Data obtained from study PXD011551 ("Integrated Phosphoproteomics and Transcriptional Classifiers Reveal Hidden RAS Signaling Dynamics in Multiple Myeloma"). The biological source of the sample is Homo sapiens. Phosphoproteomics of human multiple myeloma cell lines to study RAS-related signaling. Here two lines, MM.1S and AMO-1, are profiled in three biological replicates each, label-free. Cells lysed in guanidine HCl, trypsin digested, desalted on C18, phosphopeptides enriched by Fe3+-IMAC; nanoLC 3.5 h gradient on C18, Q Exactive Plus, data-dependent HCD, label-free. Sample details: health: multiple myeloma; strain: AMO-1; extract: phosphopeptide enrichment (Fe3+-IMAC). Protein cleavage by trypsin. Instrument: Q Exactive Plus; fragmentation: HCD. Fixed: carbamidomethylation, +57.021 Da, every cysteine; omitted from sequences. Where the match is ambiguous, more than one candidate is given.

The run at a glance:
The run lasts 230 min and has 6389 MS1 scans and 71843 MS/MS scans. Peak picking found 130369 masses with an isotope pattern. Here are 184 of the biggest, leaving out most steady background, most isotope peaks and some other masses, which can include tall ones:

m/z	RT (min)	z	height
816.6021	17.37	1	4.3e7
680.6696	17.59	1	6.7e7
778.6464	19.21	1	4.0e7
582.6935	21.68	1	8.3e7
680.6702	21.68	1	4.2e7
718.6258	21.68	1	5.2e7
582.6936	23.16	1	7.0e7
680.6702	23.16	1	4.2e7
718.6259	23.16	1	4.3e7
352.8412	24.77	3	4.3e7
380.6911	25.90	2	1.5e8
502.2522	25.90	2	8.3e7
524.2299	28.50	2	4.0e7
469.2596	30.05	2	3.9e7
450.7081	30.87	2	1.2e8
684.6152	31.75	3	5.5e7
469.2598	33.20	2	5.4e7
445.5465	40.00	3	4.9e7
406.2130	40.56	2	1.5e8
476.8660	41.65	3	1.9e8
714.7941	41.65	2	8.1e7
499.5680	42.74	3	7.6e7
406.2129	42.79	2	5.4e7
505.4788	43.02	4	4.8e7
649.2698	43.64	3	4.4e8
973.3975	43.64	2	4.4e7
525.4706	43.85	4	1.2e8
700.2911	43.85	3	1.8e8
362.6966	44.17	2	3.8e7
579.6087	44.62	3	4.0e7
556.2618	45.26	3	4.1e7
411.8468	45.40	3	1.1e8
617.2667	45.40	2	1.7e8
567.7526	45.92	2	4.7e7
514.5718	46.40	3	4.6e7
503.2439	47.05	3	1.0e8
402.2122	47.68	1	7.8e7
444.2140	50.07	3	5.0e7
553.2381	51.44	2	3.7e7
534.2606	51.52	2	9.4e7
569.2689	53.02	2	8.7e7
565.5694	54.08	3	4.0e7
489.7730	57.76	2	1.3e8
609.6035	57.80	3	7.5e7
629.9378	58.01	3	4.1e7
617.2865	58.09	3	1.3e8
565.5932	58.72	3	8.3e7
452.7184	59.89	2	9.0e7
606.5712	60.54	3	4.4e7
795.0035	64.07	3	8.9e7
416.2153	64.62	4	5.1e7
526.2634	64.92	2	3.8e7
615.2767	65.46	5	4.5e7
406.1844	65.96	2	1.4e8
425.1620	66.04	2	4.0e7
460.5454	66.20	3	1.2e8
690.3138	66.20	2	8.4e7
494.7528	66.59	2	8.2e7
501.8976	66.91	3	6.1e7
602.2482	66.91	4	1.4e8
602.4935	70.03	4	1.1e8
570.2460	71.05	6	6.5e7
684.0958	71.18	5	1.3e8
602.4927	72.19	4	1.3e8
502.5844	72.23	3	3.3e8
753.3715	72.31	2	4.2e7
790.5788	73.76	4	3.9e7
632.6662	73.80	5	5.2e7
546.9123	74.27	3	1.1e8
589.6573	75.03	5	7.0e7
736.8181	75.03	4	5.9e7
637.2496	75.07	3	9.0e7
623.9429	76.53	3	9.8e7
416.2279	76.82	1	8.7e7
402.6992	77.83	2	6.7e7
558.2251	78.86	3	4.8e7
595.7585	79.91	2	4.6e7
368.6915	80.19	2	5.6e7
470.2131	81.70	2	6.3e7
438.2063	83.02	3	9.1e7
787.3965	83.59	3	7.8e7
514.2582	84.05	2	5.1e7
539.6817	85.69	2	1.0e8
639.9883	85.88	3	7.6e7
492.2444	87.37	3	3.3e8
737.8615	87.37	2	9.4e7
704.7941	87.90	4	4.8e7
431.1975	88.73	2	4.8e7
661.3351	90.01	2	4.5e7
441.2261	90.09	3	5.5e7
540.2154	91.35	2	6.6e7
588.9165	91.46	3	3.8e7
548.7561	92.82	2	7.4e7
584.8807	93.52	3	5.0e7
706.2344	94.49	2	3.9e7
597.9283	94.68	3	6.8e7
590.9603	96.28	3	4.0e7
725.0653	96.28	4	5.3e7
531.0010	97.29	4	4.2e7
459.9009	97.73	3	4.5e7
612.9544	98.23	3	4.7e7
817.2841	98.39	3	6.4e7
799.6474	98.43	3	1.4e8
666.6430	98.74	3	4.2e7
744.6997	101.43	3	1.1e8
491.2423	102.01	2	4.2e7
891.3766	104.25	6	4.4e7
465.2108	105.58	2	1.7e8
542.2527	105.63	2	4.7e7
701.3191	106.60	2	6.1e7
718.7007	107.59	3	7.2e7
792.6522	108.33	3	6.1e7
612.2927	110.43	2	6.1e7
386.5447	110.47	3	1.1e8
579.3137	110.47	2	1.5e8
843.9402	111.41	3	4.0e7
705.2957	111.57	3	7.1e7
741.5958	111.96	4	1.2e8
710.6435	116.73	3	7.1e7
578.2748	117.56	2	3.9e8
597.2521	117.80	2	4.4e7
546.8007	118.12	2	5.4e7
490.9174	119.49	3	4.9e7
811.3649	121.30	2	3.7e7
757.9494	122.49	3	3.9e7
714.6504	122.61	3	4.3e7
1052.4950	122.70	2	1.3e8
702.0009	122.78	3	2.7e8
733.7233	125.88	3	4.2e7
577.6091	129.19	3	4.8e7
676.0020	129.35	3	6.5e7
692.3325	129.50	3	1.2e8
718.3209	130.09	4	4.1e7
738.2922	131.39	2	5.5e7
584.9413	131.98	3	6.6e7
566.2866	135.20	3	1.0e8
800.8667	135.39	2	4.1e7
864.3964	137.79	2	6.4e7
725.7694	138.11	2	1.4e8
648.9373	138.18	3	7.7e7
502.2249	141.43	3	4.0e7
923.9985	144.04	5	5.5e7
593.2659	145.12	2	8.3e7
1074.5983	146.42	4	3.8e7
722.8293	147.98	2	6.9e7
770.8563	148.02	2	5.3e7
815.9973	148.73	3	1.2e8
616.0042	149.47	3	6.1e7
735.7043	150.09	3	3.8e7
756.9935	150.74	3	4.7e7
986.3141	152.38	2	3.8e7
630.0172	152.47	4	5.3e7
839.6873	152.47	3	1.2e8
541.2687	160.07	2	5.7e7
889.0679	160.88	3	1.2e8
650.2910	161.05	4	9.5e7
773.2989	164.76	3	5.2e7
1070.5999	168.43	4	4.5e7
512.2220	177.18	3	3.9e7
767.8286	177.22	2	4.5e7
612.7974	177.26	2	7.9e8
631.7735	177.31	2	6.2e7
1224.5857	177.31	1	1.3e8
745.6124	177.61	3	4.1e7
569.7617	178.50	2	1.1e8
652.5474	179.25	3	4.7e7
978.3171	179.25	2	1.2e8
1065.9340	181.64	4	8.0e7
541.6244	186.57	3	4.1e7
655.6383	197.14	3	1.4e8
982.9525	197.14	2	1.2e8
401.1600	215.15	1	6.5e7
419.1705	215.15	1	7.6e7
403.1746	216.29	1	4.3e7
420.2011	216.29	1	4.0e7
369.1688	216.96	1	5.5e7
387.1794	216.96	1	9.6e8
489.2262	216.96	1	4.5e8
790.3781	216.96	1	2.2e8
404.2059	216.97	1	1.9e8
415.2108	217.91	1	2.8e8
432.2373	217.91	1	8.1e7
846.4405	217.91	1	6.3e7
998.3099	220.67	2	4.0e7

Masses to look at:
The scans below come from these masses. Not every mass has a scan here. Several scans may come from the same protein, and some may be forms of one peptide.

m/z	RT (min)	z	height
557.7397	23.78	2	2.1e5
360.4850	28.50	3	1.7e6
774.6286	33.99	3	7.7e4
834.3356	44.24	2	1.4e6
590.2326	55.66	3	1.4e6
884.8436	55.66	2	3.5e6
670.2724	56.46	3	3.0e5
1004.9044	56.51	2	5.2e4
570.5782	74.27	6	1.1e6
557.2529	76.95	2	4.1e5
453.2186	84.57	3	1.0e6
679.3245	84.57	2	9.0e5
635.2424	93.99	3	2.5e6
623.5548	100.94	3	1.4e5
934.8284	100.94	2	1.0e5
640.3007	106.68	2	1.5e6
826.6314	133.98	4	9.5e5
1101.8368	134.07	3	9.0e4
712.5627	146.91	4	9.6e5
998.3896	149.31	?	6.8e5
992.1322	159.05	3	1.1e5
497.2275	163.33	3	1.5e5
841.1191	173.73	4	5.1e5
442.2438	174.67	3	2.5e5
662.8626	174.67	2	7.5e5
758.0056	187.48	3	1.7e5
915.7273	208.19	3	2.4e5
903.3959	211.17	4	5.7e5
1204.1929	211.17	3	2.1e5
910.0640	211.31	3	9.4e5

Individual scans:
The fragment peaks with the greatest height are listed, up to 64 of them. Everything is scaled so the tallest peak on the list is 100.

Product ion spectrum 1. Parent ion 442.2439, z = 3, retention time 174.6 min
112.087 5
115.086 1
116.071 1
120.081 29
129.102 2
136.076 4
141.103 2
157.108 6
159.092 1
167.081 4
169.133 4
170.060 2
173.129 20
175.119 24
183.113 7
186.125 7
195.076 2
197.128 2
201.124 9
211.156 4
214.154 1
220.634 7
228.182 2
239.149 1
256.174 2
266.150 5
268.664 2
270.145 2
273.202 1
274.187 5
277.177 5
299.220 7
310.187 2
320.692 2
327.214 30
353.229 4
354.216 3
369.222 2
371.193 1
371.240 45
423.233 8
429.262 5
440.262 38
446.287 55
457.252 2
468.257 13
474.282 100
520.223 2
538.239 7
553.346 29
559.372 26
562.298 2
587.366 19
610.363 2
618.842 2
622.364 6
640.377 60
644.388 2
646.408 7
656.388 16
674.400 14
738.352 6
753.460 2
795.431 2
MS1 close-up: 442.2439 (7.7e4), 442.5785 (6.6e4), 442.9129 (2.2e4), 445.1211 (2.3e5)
Marked peaks: 175.119 [y1], 274.187 [y2], 371.240 [y3], 186.125 [y3(2+)], 538.239 [y4], 738.352 [y6], 256.174 [b2], 327.214 [b3], 474.282 [b4], 587.366 [b5], 674.400 [b6], 157.108 [y1-18], 353.229 [y3-18], 354.216 [y3-17], 440.262 [y4-98], 520.223 [y4-18], 220.634 [y4-98(2+)], 553.346 [y5-98], 277.177 [y5-98(2+)], 640.377 [y6-98], 320.692 [y6-98(2+)], 753.460 [y7-98], 239.149 [b2-17], 120.081 [b2-17(2+)], 310.187 [b3-17], 457.252 [b4-17], 656.388 [b6-18], 228.182 [a2], 299.220 [a3], 446.287 [a4], 559.372 [a5], 646.408 [a6], 169.133 [internal-PV-28], 173.129 [internal-IS-28], 183.113 [internal-IS-18], 197.128 [internal-PV], 201.124 [internal-IS], 112.087 [imm(R-17)]
Candidate: RVAFISLS(+79.97)PVR
Certainty: firm
Protein: Ubinuclein-2 (UBN2, Q6ZU65)

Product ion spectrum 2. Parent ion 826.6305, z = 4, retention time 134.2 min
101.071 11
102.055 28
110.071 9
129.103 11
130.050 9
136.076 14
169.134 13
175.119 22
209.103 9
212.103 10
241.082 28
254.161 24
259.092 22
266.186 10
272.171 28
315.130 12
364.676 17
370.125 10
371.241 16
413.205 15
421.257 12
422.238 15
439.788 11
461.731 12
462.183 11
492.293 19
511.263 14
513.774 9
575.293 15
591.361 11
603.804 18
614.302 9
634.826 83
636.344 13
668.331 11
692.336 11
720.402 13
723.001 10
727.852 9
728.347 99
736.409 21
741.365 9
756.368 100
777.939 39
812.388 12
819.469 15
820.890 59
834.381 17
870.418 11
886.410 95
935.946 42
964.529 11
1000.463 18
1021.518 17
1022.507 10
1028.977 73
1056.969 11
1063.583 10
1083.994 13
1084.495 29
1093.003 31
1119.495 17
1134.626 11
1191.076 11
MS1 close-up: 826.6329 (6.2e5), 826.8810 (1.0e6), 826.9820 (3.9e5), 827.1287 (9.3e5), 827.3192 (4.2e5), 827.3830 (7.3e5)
Marked peaks: 175.119 [y1], 371.241 [y3], 513.774 [y10(2+)], 634.826 [y12(2+)], 692.336 [y13(2+)], 727.852 [y14(2+)], 756.368 [y15(2+)], 820.890 [y16(2+)], 886.410 [y17(2+)], 935.946 [y18(2+)], 1000.463 [y19(2+)], 1028.977 [y20(2+)], 1093.003 [y21(2+)], 1191.076 [y23(2+)], 254.161 [b2], 1119.495 [b9], 1083.994 [y21-18(2+)], 1084.495 [y21-17(2+)], 614.302 [b5-98], 728.347 [b6-98], 364.676 [b6-98(2+)], 413.205 [b7-98(2+)], 461.731 [b8-98(2+)], 1021.518 [b9-98], 511.263 [b9-98(2+)], 575.293 [b10-98(2+)], 603.804 [b11-98(2+)], 668.331 [b12-98(2+)], 212.103 [internal-NP], 315.130 [internal-QGE], 422.238 [internal-PPVQ], 101.071 [imm(Q)], 102.055 [imm(E)], 136.076 [imm(Y)]
Candidate: RPQYS(+79.97)NPPVQGEVMEGADNQGAGEQGRPVR
Certainty: firm
Protein: Y-box-binding protein 1 (YBX1, P67809)

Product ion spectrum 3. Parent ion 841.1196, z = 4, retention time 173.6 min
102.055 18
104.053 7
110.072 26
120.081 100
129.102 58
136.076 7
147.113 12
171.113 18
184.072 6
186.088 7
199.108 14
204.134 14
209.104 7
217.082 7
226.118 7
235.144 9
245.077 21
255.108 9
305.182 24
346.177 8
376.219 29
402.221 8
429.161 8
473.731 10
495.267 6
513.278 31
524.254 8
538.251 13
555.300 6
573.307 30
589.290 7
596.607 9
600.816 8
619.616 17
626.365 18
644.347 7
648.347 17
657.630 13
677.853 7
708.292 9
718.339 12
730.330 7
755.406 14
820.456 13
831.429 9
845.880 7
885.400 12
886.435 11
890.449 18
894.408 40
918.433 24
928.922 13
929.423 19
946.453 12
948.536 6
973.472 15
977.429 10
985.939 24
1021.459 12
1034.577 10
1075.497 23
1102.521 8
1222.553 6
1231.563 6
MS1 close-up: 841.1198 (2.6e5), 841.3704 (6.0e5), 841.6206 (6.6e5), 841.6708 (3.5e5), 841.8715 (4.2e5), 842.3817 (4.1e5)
Marked peaks: 147.113 [y1], 204.134 [y2], 305.182 [y3], 376.219 [y4], 513.278 [y5], 626.365 [y6], 755.406 [y7], 973.472 [y9], 1102.521 [y10], 1231.563 [y11], 845.880 [y15(2+)], 894.408 [y16(2+)], 596.607 [y16(3+)], 199.108 [b2], 346.177 [b3], 718.339 [b6], 831.429 [b7], 946.453 [b8], 473.731 [b8(2+)], 1075.497 [b9], 538.251 [b9(2+)], 1222.553 [b10], 129.102 [y1-18], 495.267 [y5-18], 885.400 [y16-18(2+)], 928.922 [y17-98(2+)], 985.939 [y18-98(2+)], 1021.459 [y19-98(2+)], 929.423 [b8-17], 171.113 [a2], 186.088 [internal-AN], 209.104 [internal-HA], 217.082 [internal-SE], 245.077 [internal-DE], 429.161 [internal-PSED], 102.055 [imm(E)], 104.053 [imm(M)], 110.072 [imm(H)], 120.081 [imm(F)]
Candidate: TPFKDEIDEFANS(+79.97)PSEDKEESMEIHATGK
Certainty: firm
Protein: Chromodomain-helicase-DNA-binding protein 7 (CHD7, Q9P2D1)

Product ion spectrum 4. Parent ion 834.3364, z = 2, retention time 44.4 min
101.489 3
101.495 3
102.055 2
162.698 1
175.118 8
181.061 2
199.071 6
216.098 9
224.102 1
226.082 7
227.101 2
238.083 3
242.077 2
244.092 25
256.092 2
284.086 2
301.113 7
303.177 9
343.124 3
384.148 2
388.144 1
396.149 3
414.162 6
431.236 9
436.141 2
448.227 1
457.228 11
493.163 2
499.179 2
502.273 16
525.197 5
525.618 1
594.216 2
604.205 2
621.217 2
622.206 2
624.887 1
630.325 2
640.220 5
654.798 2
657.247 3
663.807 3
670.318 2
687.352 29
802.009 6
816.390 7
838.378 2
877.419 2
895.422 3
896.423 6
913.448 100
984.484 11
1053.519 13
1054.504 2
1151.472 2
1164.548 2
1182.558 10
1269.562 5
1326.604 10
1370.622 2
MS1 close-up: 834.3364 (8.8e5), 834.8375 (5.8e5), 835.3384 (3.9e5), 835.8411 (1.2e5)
Marked peaks: 175.118 [y1], 303.177 [y2], 431.236 [y3], 502.273 [y4], 630.325 [y5], 687.352 [y6], 816.390 [y7], 913.448 [y8], 457.228 [y8(2+)], 984.484 [y9], 1151.472 [y10], 244.092 [b2], 301.113 [b3], 388.144 [b4], 896.423 [y8-17], 448.227 [y8-18(2+)], 1182.558 [y11-98], 1326.604 [y13-98], 663.807 [y13-98(2+)], 226.082 [b2-18], 284.086 [b3-17], 499.179 [b5-18], 657.247 [b7-98], 216.098 [a2], 227.101 [internal-PE], 102.055 [imm(E)]
Candidate: NEGSES(+79.97)APEGQAQQR
Certainty: firm
Protein: Y-box-binding protein 1 (YBX1, P67809)

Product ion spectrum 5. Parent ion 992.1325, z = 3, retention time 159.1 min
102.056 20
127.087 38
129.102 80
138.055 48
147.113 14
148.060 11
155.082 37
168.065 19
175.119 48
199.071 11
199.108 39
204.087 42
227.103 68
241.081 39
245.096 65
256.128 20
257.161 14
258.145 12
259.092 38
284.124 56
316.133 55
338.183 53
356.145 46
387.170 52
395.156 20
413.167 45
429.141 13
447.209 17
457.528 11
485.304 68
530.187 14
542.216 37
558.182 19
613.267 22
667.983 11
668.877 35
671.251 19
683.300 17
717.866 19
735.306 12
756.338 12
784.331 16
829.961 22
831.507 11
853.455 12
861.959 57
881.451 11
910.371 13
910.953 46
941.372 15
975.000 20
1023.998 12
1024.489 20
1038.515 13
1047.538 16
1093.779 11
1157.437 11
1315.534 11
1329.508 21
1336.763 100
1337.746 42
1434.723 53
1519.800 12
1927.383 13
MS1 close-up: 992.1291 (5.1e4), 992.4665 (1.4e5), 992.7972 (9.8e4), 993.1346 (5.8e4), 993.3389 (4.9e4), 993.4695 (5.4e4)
Marked peaks: 147.113 [y1], 485.304 [y4], 1434.723 [y13], 717.866 [y13(2+)], 910.953 [y17(2+)], 1023.998 [y19(2+)], 155.082 [b2], 284.124 [b3], 413.167 [b4], 671.251 [b6], 784.331 [b7], 129.102 [y1-18], 257.161 [y2-18], 258.145 [y2-17], 1336.763 [y13-98], 668.877 [y13-98(2+)], 861.959 [y17-98(2+)], 975.000 [y19-98(2+)], 395.156 [b4-18], 910.371 [b9-18], 127.087 [a2], 256.128 [a3], 756.338 [a7], 316.133 [internal-PM(+15.99)A], 356.145 [internal-PEE], 387.170 [internal-PM(+15.99)AA], 613.267 [internal-PEPM(+15.99)AA], 102.056 [imm(E)]
Candidate: GPEEEEIGSPEPM(+15.99)AAPASASQKLS(+79.97)PLQK
Certainty: fair
Close rivals: GPEEEEIGSPEPM(+15.99)AAPASAS(+79.97)QKLSPLQK (speculative); GPEEEEIGSPEPM(+15.99)AAPAS(+79.97)ASQKLSPLQK (speculative)
Positional isomers that this scan does not fully resolve.
Protein: Kinesin-like protein KIF22 (KIF22, Q14807)

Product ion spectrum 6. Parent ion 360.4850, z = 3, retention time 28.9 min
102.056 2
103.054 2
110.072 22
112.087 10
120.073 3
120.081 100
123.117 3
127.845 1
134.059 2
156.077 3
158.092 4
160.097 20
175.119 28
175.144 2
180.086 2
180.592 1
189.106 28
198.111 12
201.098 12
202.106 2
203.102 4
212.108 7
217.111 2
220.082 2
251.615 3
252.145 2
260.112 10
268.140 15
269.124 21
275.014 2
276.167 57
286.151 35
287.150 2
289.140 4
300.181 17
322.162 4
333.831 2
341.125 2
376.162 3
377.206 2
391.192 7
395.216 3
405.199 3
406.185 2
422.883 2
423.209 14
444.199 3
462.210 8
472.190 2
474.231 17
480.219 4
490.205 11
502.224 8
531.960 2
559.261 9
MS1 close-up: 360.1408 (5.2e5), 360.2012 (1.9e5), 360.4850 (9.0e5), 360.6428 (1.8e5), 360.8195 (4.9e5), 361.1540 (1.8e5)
Marked peaks: none
Candidate: none found

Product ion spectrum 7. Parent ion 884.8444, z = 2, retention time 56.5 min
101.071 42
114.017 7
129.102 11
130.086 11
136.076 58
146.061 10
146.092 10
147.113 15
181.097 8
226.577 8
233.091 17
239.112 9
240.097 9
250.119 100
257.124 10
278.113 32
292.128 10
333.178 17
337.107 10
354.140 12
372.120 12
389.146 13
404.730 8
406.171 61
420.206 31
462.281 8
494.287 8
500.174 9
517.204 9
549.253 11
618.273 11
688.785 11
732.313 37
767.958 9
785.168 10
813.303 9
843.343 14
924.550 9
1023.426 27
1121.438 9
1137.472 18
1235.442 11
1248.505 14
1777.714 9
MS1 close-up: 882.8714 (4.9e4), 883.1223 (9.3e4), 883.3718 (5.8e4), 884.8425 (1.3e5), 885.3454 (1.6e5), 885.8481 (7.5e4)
Marked peaks: 147.113 [y1], 333.178 [y3], 420.206 [y4], 549.253 [y5], 1235.442 [y10], 278.113 [b2], 406.171 [b3], 129.102 [y1-18], 130.086 [y1-17], 618.273 [y6-98], 732.313 [y7-98], 1023.426 [y9-98], 1137.472 [y10-98], 389.146 [b3-17], 517.204 [b4-17], 250.119 [a2], 257.124 [internal-QQ], 292.128 [internal-YQ], 101.071 [imm(Q)], 136.076 [imm(Y)]
Candidate: NYQQNYQNS(+79.97)ESGEK
Certainty: good
Protein: Y-box-binding protein 1 (YBX1, P67809)

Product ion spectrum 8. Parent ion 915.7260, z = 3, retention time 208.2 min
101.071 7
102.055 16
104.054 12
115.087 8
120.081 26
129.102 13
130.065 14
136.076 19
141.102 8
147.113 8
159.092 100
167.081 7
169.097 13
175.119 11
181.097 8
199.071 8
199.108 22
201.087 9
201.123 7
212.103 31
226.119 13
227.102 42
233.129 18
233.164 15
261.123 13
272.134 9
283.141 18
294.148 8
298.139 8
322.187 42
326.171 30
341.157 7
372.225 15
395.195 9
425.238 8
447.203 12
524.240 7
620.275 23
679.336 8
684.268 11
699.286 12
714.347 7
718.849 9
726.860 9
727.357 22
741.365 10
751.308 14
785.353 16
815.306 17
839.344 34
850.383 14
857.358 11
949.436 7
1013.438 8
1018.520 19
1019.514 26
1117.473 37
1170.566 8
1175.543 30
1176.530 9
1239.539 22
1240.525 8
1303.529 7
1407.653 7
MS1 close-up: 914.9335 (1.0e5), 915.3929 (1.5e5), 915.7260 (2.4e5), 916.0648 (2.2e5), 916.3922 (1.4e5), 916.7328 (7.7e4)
Marked peaks: 147.113 [y1], 294.148 [y2], 395.195 [y3], 524.240 [y4], 684.268 [y5], 815.306 [y6], 1013.438 [y8], 1239.539 [y10], 620.275 [y10(2+)], 272.134 [b2], 699.286 [b5], 857.358 [b7], 1117.473 [b9], 1303.529 [b10], 129.102 [y1-18], 751.308 [y6-64], 850.383 [y7-64], 1175.543 [y10-64], 341.157 [b3-98], 839.344 [b7-18], 1407.653 [b12-98], 141.102 [internal-AP-28], 169.097 [internal-AP], 181.097 [internal-TP-18], 199.108 [internal-TP], 227.102 [internal-PE], 233.129 [internal-PY-28], 261.123 [internal-PY], 298.139 [internal-APE], 326.171 [internal-PEV], 425.238 [internal-PEVV], 447.203 [internal-PYW], 102.055 [imm(E)], 104.054 [imm(M)], 120.081 [imm(F)], 136.076 [imm(Y)], 159.092 [imm(W)]
Candidate: RDS(+79.97)FIGTPYWMAPEVVMCETM(+15.99)K selected as M+1
Certainty: good
Protein: Serine/threonine-protein kinase 10 (STK10, O94804)

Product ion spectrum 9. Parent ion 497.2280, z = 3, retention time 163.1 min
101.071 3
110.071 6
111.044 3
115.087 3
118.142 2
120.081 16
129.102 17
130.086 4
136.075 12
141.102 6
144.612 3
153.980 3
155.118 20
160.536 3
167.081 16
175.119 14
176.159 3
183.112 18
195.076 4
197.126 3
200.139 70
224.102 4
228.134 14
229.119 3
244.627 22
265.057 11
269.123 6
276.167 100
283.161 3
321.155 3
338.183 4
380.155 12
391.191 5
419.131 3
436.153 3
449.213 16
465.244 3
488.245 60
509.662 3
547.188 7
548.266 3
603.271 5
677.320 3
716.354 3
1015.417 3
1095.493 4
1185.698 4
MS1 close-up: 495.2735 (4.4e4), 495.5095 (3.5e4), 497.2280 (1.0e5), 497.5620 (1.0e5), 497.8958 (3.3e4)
Marked peaks: 175.119 [y1], 276.167 [y2], 391.191 [y3], 488.245 [y4], 244.627 [y4(2+)], 603.271 [y5], 716.354 [y6], 228.134 [b2], 200.139 [a2], 229.119 [internal-LD], 265.057 [internal-PS(+79.97)], 419.131 [internal-PS(+79.97)PG], 547.188 [internal-PS(+79.97)PGQ], 101.071 [imm(Q)]
Candidate: NIPS(+79.97)PGQLDPDTR
Certainty: firm
Protein: Chromodomain-helicase-DNA-binding protein 7 (CHD7, Q9P2D1)

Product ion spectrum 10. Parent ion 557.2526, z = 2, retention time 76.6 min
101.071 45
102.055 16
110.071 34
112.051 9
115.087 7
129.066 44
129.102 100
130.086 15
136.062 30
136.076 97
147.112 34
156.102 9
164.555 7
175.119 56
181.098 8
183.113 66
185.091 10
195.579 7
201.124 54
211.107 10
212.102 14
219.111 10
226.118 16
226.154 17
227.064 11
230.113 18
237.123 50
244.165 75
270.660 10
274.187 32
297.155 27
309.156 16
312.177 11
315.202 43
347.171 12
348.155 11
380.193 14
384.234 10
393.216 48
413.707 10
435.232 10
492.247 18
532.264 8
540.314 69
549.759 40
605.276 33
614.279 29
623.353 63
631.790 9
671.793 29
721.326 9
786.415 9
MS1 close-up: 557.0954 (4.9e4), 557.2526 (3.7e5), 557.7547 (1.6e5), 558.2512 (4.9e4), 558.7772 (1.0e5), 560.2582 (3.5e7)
Marked peaks: 147.112 [y1], 244.165 [y2], 315.202 [y3], 540.314 [y5], 270.660 [y5(2+)], 721.326 [y6], 129.066 [b2], 230.113 [b3], 129.102 [y1-18], 130.086 [y1-17], 226.154 [y2-18], 623.353 [y6-98], 312.177 [y6-98(2+)], 786.415 [y7-98], 212.102 [b3-18], 101.071 [a2], 297.155 [internal-PQA], 136.076 [imm(Y)]
Candidate: GATYT(+79.97)PQAPK
Certainty: firm
Protein: Pleckstrin homology domain-containing family O member 1 (PLEKHO1, Q53GL0)

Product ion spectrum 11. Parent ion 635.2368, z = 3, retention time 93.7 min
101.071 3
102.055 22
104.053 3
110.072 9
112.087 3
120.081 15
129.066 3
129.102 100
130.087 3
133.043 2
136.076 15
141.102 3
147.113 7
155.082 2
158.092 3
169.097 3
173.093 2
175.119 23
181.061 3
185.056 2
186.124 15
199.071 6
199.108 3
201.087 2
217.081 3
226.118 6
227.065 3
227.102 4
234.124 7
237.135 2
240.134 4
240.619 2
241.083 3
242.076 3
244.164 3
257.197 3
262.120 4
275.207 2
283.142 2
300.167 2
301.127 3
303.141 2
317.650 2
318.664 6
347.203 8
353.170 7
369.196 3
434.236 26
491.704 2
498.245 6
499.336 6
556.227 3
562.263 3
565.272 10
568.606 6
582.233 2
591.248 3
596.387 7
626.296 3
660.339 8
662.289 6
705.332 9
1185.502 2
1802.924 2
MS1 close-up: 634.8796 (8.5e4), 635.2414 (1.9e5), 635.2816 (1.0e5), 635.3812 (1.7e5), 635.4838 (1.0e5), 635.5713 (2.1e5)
Marked peaks: 175.119 [y1], 347.203 [y3], 434.236 [y4], 565.272 [y5], 283.142 [y5(2+)], 186.124 [b2], 300.167 [b3], 562.263 [b5], 158.092 [y1-17], 317.650 [y6-98(2+)], 705.332 [y7-98], 353.170 [y7-98(2+)], 169.097 [b2-17], 102.055 [imm(E)], 104.053 [imm(M)], 112.087 [imm(R-17)], 120.081 [imm(F)]
Candidate: GKNFDEES(+79.97)NAS(+79.97)MSTAR
Certainty: firm
Protein: Chromodomain-helicase-DNA-binding protein 7 (CHD7, Q9P2D1)

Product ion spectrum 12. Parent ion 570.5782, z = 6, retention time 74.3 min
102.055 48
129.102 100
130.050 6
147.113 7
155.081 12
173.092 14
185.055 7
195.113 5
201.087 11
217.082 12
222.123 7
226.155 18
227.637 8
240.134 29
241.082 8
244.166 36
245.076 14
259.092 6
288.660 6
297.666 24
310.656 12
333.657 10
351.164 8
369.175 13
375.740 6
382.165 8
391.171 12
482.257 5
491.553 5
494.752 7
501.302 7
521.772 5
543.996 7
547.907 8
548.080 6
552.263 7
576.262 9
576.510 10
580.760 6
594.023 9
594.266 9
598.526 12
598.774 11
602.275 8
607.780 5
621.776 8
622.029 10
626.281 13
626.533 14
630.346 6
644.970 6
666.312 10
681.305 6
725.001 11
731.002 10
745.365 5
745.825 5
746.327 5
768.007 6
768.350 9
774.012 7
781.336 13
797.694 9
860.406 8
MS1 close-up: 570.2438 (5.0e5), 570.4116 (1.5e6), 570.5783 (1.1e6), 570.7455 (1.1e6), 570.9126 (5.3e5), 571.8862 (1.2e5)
Marked peaks: none
Candidate: no peptide assigned

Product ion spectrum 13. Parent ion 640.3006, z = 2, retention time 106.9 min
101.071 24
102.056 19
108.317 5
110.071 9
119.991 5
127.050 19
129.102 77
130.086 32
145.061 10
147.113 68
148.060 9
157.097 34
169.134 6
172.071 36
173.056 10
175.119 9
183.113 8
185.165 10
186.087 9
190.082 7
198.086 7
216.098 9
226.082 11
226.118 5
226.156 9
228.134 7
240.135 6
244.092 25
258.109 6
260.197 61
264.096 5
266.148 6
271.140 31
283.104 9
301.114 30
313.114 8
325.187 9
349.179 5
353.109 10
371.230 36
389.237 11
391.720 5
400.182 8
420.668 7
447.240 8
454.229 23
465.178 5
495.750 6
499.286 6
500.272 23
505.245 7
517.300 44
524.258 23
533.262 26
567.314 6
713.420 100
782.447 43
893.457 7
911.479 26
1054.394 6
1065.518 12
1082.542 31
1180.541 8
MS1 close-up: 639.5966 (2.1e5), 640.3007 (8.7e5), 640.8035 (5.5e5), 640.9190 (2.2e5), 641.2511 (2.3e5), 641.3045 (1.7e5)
Marked peaks: 147.113 [y1], 260.197 [y2], 389.237 [y3], 517.300 [y4], 713.420 [y6], 157.097 [b2], 271.140 [b3], 400.182 [b4], 130.086 [y1-17], 371.230 [y3-18], 499.286 [y4-18], 500.272 [y4-17], 782.447 [y7-98], 391.720 [y7-98(2+)], 911.479 [y8-98], 1082.542 [y10-98], 129.102 [a2], 172.071 [internal-GN], 216.098 [internal-NE-28], 226.082 [internal-NE-18], 228.134 [internal-VQ], 244.092 [internal-NE], 258.109 [internal-QE], 283.104 [internal-GNE-18], 301.114 [internal-GNE], 325.187 [internal-PVQ], 454.229 [internal-PVQE], 567.314 [internal-PVQEL], 101.071 [imm(Q)], 102.056 [imm(E)]
Candidate: VGNES(+79.97)PVQELK
Certainty: firm
Protein: WD repeat-containing protein 44 (WDR44, Q5JSH3)

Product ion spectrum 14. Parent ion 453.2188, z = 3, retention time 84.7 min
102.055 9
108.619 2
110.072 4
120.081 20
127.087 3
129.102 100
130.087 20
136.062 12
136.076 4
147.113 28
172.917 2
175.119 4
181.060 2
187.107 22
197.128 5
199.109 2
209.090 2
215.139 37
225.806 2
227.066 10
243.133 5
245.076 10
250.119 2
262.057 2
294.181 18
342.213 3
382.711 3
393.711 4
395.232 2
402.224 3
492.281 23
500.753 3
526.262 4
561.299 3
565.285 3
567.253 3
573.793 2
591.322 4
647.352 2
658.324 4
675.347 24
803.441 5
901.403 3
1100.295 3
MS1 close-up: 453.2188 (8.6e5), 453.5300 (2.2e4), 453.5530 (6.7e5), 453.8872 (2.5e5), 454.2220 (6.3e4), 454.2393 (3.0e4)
Marked peaks: 147.113 [y1], 294.181 [y2], 395.232 [y3], 492.281 [y4], 901.403 [y7], 500.753 [y8(2+)], 243.133 [b2], 129.102 [y1-18], 130.087 [y1-17], 561.299 [y5-98], 675.347 [y6-98], 803.441 [y7-98], 402.224 [y7-98(2+)], 573.793 [y10-98(2+)], 215.139 [a2], 199.109 [internal-PT], 227.066 [internal-ED-18], 245.076 [internal-ED], 342.213 [internal-VKN], 102.055 [imm(E)], 120.081 [imm(F)]
Candidate: LEDVKNS(+79.97)PTFK
Certainty: firm
Protein: Tumor protein D52 (TPD52, P55327)

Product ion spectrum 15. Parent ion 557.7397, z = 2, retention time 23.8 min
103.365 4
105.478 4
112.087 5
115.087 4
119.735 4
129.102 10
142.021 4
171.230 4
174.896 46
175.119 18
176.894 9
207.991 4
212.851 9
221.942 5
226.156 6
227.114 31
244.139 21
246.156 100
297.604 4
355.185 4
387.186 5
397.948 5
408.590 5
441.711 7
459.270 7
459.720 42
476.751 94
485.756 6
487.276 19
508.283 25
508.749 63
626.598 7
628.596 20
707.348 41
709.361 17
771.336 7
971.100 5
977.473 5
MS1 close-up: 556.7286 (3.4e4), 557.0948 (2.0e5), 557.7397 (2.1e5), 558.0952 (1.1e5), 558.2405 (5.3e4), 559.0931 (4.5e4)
Marked peaks: 175.119 [y1], 246.156 [y2], 244.139 [b2], 387.186 [y7-98(2+)], 227.114 [b2-17], 771.336 [b7-98], 508.749 [parent-98(2+)], 112.087 [imm(R-17)]
Candidate: SRPVS(+79.97)M(+15.99)DAR
Certainty: good
Protein: Serine/threonine-protein kinase 10 (STK10, O94804)

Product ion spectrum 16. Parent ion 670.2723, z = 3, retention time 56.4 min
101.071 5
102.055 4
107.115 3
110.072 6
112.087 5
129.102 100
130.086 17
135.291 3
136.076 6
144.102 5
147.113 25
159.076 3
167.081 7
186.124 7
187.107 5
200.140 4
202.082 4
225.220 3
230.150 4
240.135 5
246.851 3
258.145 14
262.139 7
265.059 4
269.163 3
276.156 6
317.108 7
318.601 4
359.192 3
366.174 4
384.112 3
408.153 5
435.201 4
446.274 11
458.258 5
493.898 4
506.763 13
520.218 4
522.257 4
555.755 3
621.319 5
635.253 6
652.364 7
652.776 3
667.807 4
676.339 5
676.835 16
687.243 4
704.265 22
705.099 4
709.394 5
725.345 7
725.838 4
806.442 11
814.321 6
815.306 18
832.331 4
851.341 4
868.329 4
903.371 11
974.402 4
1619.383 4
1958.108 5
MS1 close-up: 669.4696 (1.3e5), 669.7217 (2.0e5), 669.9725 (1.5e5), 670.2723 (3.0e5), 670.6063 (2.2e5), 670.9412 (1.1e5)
Marked peaks: 147.113 [y1], 276.156 [y2], 520.218 [y4], 635.253 [y5], 230.150 [b2], 359.192 [b3], 522.257 [b4], 621.319 [b5], 129.102 [y1-18], 130.086 [y1-17], 258.145 [y2-18], 704.265 [y6-98], 832.331 [y7-98], 903.371 [y8-98], 974.402 [y9-98], 317.108 [internal-SND], 101.071 [imm(Q)], 102.055 [imm(E)], 136.076 [imm(Y)]
Candidate: TKEYVSNDAAQS(+79.97)DDEEK
Certainty: firm
Protein: WD repeat-containing protein 44 (WDR44, Q5JSH3)

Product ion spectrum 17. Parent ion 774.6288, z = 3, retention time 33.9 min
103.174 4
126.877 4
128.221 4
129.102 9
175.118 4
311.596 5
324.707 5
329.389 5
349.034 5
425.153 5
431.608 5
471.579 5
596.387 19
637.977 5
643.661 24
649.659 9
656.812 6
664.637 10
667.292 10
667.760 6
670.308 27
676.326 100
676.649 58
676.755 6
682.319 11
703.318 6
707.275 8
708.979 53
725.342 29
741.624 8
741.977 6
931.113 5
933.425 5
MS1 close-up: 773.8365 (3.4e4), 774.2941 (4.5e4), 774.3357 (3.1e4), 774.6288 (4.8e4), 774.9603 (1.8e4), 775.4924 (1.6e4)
Marked peaks: none
Candidate: no reliable match

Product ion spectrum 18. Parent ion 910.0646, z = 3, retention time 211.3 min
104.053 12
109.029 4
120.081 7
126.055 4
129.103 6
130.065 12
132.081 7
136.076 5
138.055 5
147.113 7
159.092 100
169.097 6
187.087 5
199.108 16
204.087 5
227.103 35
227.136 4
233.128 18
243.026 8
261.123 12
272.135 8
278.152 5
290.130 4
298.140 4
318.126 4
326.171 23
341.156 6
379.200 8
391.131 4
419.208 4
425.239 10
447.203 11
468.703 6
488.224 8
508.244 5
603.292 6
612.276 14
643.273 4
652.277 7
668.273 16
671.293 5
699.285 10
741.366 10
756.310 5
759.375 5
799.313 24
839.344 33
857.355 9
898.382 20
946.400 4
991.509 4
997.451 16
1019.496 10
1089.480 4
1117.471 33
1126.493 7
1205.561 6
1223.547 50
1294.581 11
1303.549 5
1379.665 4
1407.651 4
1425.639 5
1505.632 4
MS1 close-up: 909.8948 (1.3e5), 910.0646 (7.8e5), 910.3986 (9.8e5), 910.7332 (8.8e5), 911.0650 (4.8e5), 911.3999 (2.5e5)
Marked peaks: 147.113 [y1], 278.152 [y2], 379.200 [y3], 508.244 [y4], 668.273 [y5], 799.313 [y6], 898.382 [y7], 997.451 [y8], 1126.493 [y9], 1223.547 [y10], 612.276 [y10(2+)], 1294.581 [y11], 272.135 [b2], 699.285 [b5], 756.310 [b6], 857.355 [b7], 1117.471 [b9], 1303.549 [b10], 652.277 [b10(2+)], 1505.632 [b12], 129.103 [y1-18], 261.123 [y2-17], 341.156 [b3-98], 488.224 [b4-98], 759.375 [b7-98], 839.344 [b7-18], 468.703 [b8-18(2+)], 1019.496 [b9-98], 603.292 [b10-98(2+)], 643.273 [b10-18(2+)], 1407.651 [b12-98], 671.293 [a5], 1089.480 [a9], 169.097 [internal-AP], 199.108 [internal-TP], 227.103 [internal-PE], 290.130 [internal-WM-28], 298.140 [internal-APE], 318.126 [internal-WM], 326.171 [internal-PEV], 425.239 [internal-PEVV], 447.203 [internal-PYW], 104.053 [imm(M)], 120.081 [imm(F)], 136.076 [imm(Y)], 159.092 [imm(W)]
Candidate: RDS(+79.97)FIGTPYWMAPEVVMCETMK
Certainty: firm
Protein: Serine/threonine-protein kinase 10 (STK10, O94804)

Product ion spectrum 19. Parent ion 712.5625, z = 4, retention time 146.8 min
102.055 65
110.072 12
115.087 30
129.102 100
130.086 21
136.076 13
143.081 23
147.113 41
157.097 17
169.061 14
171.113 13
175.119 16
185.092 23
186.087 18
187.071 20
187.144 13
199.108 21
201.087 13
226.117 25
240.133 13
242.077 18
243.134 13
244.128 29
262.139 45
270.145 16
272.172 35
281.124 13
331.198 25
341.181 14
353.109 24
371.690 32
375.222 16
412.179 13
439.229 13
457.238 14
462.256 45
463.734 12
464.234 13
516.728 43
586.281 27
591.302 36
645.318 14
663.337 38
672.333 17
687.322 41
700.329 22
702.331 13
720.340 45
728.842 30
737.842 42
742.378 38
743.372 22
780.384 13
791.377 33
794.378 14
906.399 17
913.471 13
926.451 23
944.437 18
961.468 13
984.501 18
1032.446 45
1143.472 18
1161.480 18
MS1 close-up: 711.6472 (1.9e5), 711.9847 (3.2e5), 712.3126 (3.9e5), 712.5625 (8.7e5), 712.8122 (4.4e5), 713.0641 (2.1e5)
Marked peaks: 147.113 [y1], 262.139 [y2], 375.222 [y3], 462.256 [y4], 591.302 [y5], 720.340 [y6], 791.377 [y7], 906.399 [y8], 143.081 [b2], 457.238 [b5], 586.281 [b6], 700.329 [b8], 944.437 [b10], 687.322 [b14(2+)], 737.842 [b15(2+)], 794.378 [b16(2+)], 129.102 [y1-18], 130.086 [y1-17], 244.128 [y2-18], 702.331 [y6-18], 1032.446 [y10-98], 516.728 [y10-98(2+)], 1161.480 [y11-98], 185.092 [b4-17(2+)], 439.229 [b5-18], 728.842 [b15-18(2+)], 115.087 [a2], 672.333 [a8], 187.071 [internal-AD], 201.087 [internal-AE], 243.134 [internal-LE], 102.055 [imm(E)]
Candidate: AADKAEGGPFKDGETLEGS(+79.97)DAEESLDK selected as M+1
Certainty: firm
Protein: Chromodomain-helicase-DNA-binding protein 7 (CHD7, Q9P2D1)

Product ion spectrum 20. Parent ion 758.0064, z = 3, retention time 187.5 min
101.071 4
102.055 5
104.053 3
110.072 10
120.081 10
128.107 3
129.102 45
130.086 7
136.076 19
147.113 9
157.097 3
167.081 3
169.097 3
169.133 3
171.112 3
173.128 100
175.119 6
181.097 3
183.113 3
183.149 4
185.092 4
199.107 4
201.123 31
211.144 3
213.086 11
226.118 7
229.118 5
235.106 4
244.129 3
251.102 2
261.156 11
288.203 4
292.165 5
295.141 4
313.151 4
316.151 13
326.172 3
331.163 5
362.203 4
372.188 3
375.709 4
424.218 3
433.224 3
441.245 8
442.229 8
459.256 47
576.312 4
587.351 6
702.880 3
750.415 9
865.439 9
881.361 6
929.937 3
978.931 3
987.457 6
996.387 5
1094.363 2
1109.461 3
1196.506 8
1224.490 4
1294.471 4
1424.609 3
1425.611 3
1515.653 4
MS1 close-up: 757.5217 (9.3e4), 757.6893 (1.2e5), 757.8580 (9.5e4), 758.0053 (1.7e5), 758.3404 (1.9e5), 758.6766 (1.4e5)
Marked peaks: 147.113 [y1], 261.156 [y2], 362.203 [y3], 459.256 [y4], 587.351 [y5], 750.415 [y6], 375.709 [y6(2+)], 865.439 [y7], 433.224 [y7(2+)], 978.931 [y15(2+)], 201.123 [b2], 316.151 [b3], 1294.471 [b10], 129.102 [y1-18], 130.086 [y1-17], 244.129 [y2-17], 441.245 [y4-18], 442.229 [y4-17], 424.218 [y7-18(2+)], 929.937 [y15-98(2+)], 987.457 [y16-98(2+)], 183.113 [b2-18], 1196.506 [b10-98], 1424.609 [b12-98], 173.128 [a2], 171.112 [internal-PT-28], 181.097 [internal-PT-18], 199.107 [internal-PT], 229.118 [internal-LD], 292.165 [internal-YK], 295.141 [internal-PTN-18], 313.151 [internal-PTN], 104.053 [imm(M)], 120.081 [imm(F)], 136.076 [imm(Y)], 1425.611 [b12-98 isotope]
Candidate: SLDFFRS(+79.97)MDDIDYKPTNK
Certainty: firm
Protein: DENN domain-containing protein 1B (DENND1B, Q6P3S1)

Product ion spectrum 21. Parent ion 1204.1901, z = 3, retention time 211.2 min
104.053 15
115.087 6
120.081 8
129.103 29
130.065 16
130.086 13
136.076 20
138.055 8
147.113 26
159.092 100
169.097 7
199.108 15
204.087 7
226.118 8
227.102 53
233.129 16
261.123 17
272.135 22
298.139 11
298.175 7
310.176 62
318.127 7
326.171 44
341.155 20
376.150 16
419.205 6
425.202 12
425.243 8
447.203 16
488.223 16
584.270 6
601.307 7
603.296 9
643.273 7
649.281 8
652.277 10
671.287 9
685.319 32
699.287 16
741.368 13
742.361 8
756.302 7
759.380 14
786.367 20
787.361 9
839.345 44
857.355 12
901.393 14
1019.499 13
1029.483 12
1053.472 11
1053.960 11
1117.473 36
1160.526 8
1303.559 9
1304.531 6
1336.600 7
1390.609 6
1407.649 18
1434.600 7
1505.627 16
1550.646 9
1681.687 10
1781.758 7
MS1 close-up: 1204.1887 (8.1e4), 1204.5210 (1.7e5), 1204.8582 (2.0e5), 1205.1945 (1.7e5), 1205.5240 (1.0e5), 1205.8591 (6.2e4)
Relative to scan 18, this peptide measures about 882.38 Da heavier. The peaks in common include scan 18's b5, b6, b7, b9, b10, b10(2+), b12 and y1. Shifted by that mass, divided by the ion's charge: scan 18's y2 to 1160.526 (y9 here), y4 to 1390.609 (y11 here), y5 to 1550.646 (y12 here), y6 to 1681.687 (y13 here), y10(2+) to 1053.472 (y17(2+) here).
Marked peaks: 147.113 [y1], 310.176 [y2], 425.202 [y3], 685.319 [y5], 786.367 [y6], 901.393 [y7], 1029.483 [y8], 1160.526 [y9], 1390.609 [y11], 1550.646 [y12], 1681.687 [y13], 1053.472 [y17(2+)], 272.135 [b2], 699.287 [b5], 756.302 [b6], 857.355 [b7], 1117.473 [b9], 1303.559 [b10], 652.277 [b10(2+)], 1434.600 [b11], 1505.627 [b12], 129.103 [y1-18], 130.086 [y1-17], 341.155 [b3-98], 488.223 [b4-98], 601.307 [b5-98], 759.380 [b7-98], 839.345 [b7-18], 1019.499 [b9-98], 603.296 [b10-98(2+)], 643.273 [b10-18(2+)], 1336.600 [b11-98], 1407.649 [b12-98], 671.287 [a5], 169.097 [internal-AP], 199.108 [internal-TP], 227.102 [internal-PE], 233.129 [internal-PY-28], 261.123 [internal-PY], 298.139 [internal-APE], 318.127 [internal-WM], 326.171 [internal-PEV], 376.150 [internal-PYD], 447.203 [internal-PYW], 649.281 [internal-PYWMA], 104.053 [imm(M)], 120.081 [imm(F)], 136.076 [imm(Y)], 159.092 [imm(W)]
Candidate: RDS(+79.97)FIGTPYWMAPEVVMCETMKDTPYDYK
Certainty: firm
Protein: Serine/threonine-protein kinase 10 (STK10, O94804)

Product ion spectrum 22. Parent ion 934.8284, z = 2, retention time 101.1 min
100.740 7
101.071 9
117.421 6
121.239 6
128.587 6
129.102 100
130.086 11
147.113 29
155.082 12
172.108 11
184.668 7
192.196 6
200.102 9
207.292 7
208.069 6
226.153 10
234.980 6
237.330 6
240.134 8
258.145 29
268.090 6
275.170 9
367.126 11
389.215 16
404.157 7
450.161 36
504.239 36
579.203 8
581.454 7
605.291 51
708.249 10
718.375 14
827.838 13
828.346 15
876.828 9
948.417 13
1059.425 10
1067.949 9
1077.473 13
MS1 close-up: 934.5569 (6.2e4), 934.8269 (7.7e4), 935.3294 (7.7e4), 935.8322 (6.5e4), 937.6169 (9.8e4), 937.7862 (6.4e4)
Marked peaks: 147.113 [y1], 275.170 [y2], 389.215 [y3], 504.239 [y4], 605.291 [y5], 718.375 [y6], 948.417 [y8], 1077.473 [y9], 200.102 [b2], 129.102 [y1-18], 130.086 [y1-17], 258.145 [y2-17], 101.071 [a1], 172.108 [a2]
Candidate: QAS(+79.97)DT(+79.97)EEDDITDNQK
Certainty: firm
Protein: Ubinuclein-2 (UBN2, Q6ZU65)

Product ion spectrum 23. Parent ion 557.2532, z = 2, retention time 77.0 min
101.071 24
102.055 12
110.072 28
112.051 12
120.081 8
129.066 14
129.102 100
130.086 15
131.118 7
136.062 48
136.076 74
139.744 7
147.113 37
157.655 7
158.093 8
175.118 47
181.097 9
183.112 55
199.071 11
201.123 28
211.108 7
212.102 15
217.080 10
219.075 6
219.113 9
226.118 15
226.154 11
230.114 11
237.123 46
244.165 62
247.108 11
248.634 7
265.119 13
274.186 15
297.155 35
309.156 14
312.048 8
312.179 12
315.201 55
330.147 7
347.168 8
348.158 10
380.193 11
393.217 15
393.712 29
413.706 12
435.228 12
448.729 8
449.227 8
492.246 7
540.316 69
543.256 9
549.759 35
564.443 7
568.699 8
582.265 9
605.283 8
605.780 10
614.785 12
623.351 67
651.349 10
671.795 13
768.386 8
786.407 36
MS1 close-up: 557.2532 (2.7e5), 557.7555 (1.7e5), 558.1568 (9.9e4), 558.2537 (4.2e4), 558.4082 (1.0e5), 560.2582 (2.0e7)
The same precursor as scan 10 and at about the same time. Recurring here: scan 10's b2, b3, y1, y2, y3 and y5.
Marked peaks: 147.113 [y1], 244.165 [y2], 315.201 [y3], 540.316 [y5], 129.066 [b2], 230.114 [b3], 129.102 [y1-18], 130.086 [y1-17], 226.154 [y2-18], 623.351 [y6-98], 312.179 [y6-98(2+)], 786.407 [y7-98], 393.712 [y7-98(2+)], 212.102 [b3-18], 101.071 [a2], 297.155 [internal-PQA], 136.076 [imm(Y)]
Candidate: GATYT(+79.97)PQAPK
Certainty: firm
Protein: Pleckstrin homology domain-containing family O member 1 (PLEKHO1, Q53GL0)

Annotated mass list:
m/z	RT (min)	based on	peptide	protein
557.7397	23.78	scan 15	SRPVS(+79.97)M(+15.99)DAR	STK10
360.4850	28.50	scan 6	unknown	-
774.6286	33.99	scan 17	unknown	-
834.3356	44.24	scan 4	NEGSES(+79.97)APEGQAQQR	YBX1
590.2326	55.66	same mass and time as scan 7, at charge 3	NYQQNYQNS(+79.97)ESGEK	YBX1
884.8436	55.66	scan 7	NYQQNYQNS(+79.97)ESGEK	YBX1
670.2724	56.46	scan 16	TKEYVSNDAAQS(+79.97)DDEEK	WDR44
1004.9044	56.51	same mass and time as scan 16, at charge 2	TKEYVSNDAAQS(+79.97)DDEEK	WDR44
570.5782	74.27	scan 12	unknown	-
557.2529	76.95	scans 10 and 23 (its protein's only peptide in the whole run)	GATYT(+79.97)PQAPK	PLEKHO1 (rests on one peptide)
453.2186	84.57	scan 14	LEDVKNS(+79.97)PTFK	TPD52
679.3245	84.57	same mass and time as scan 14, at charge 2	LEDVKNS(+79.97)PTFK	TPD52
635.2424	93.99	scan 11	GKNFDEES(+79.97)NAS(+79.97)MSTAR	CHD7
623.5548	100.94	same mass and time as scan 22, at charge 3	QAS(+79.97)DT(+79.97)EEDDITDNQK	UBN2
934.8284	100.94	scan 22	QAS(+79.97)DT(+79.97)EEDDITDNQK	UBN2
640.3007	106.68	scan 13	VGNES(+79.97)PVQELK	WDR44
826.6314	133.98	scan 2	RPQYS(+79.97)NPPVQGEVMEGADNQGAGEQGRPVR	YBX1
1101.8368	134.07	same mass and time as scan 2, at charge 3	RPQYS(+79.97)NPPVQGEVMEGADNQGAGEQGRPVR	YBX1
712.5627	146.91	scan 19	AADKAEGGPFKDGETLEGS(+79.97)DAEESLDK selected as M+1	CHD7
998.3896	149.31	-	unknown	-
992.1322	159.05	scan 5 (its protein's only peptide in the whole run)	GPEEEEIGSPEPM(+15.99)AAPASASQKLS(+79.97)PLQK (site uncertain)	KIF22 (rests on one peptide)
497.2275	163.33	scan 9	NIPS(+79.97)PGQLDPDTR	CHD7
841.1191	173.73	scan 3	TPFKDEIDEFANS(+79.97)PSEDKEESMEIHATGK	CHD7
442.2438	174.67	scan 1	RVAFISLS(+79.97)PVR	UBN2
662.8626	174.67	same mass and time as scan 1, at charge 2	RVAFISLS(+79.97)PVR	UBN2
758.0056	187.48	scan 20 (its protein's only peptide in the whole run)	SLDFFRS(+79.97)MDDIDYKPTNK	DENND1B (rests on one peptide)
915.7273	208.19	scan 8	RDS(+79.97)FIGTPYWMAPEVVMCETM(+15.99)K selected as M+1	STK10
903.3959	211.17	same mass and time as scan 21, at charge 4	RDS(+79.97)FIGTPYWMAPEVVMCETMKDTPYDYK	STK10
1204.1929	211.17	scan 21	RDS(+79.97)FIGTPYWMAPEVVMCETMKDTPYDYK	STK10
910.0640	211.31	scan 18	RDS(+79.97)FIGTPYWMAPEVVMCETMK	STK10

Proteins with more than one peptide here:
- Scans 1 and 22: 2 peptides of Ubinuclein-2 (UBN2, Q6ZU65). These scans cover residues 6-16 and 248-262 of its 1347 residues.
- Scans 2, 4 and 7: 3 peptides of Y-box-binding protein 1 (YBX1, P67809). These scans cover residues 157-185 and 205-234 of its 324 residues.
- Scans 3, 9, 11 and 19: 4 peptides of Chromodomain-helicase-DNA-binding protein 7 (CHD7, Q9P2D1). These scans cover residues 1862-1890, 2265-2280, 2556-2568 and 2938-2964 of its 2997 residues.
- Scans 8, 15, 18 and 21: 3 peptides of Serine/threonine-protein kinase 10 (STK10, O94804). These scans cover residues 189-217 and 413-421 of its 968 residues.
- Scans 13 and 16: 2 peptides of WD repeat-containing protein 44 (WDR44, Q5JSH3). These scans cover residues 46-56 and 392-408 of its 913 residues.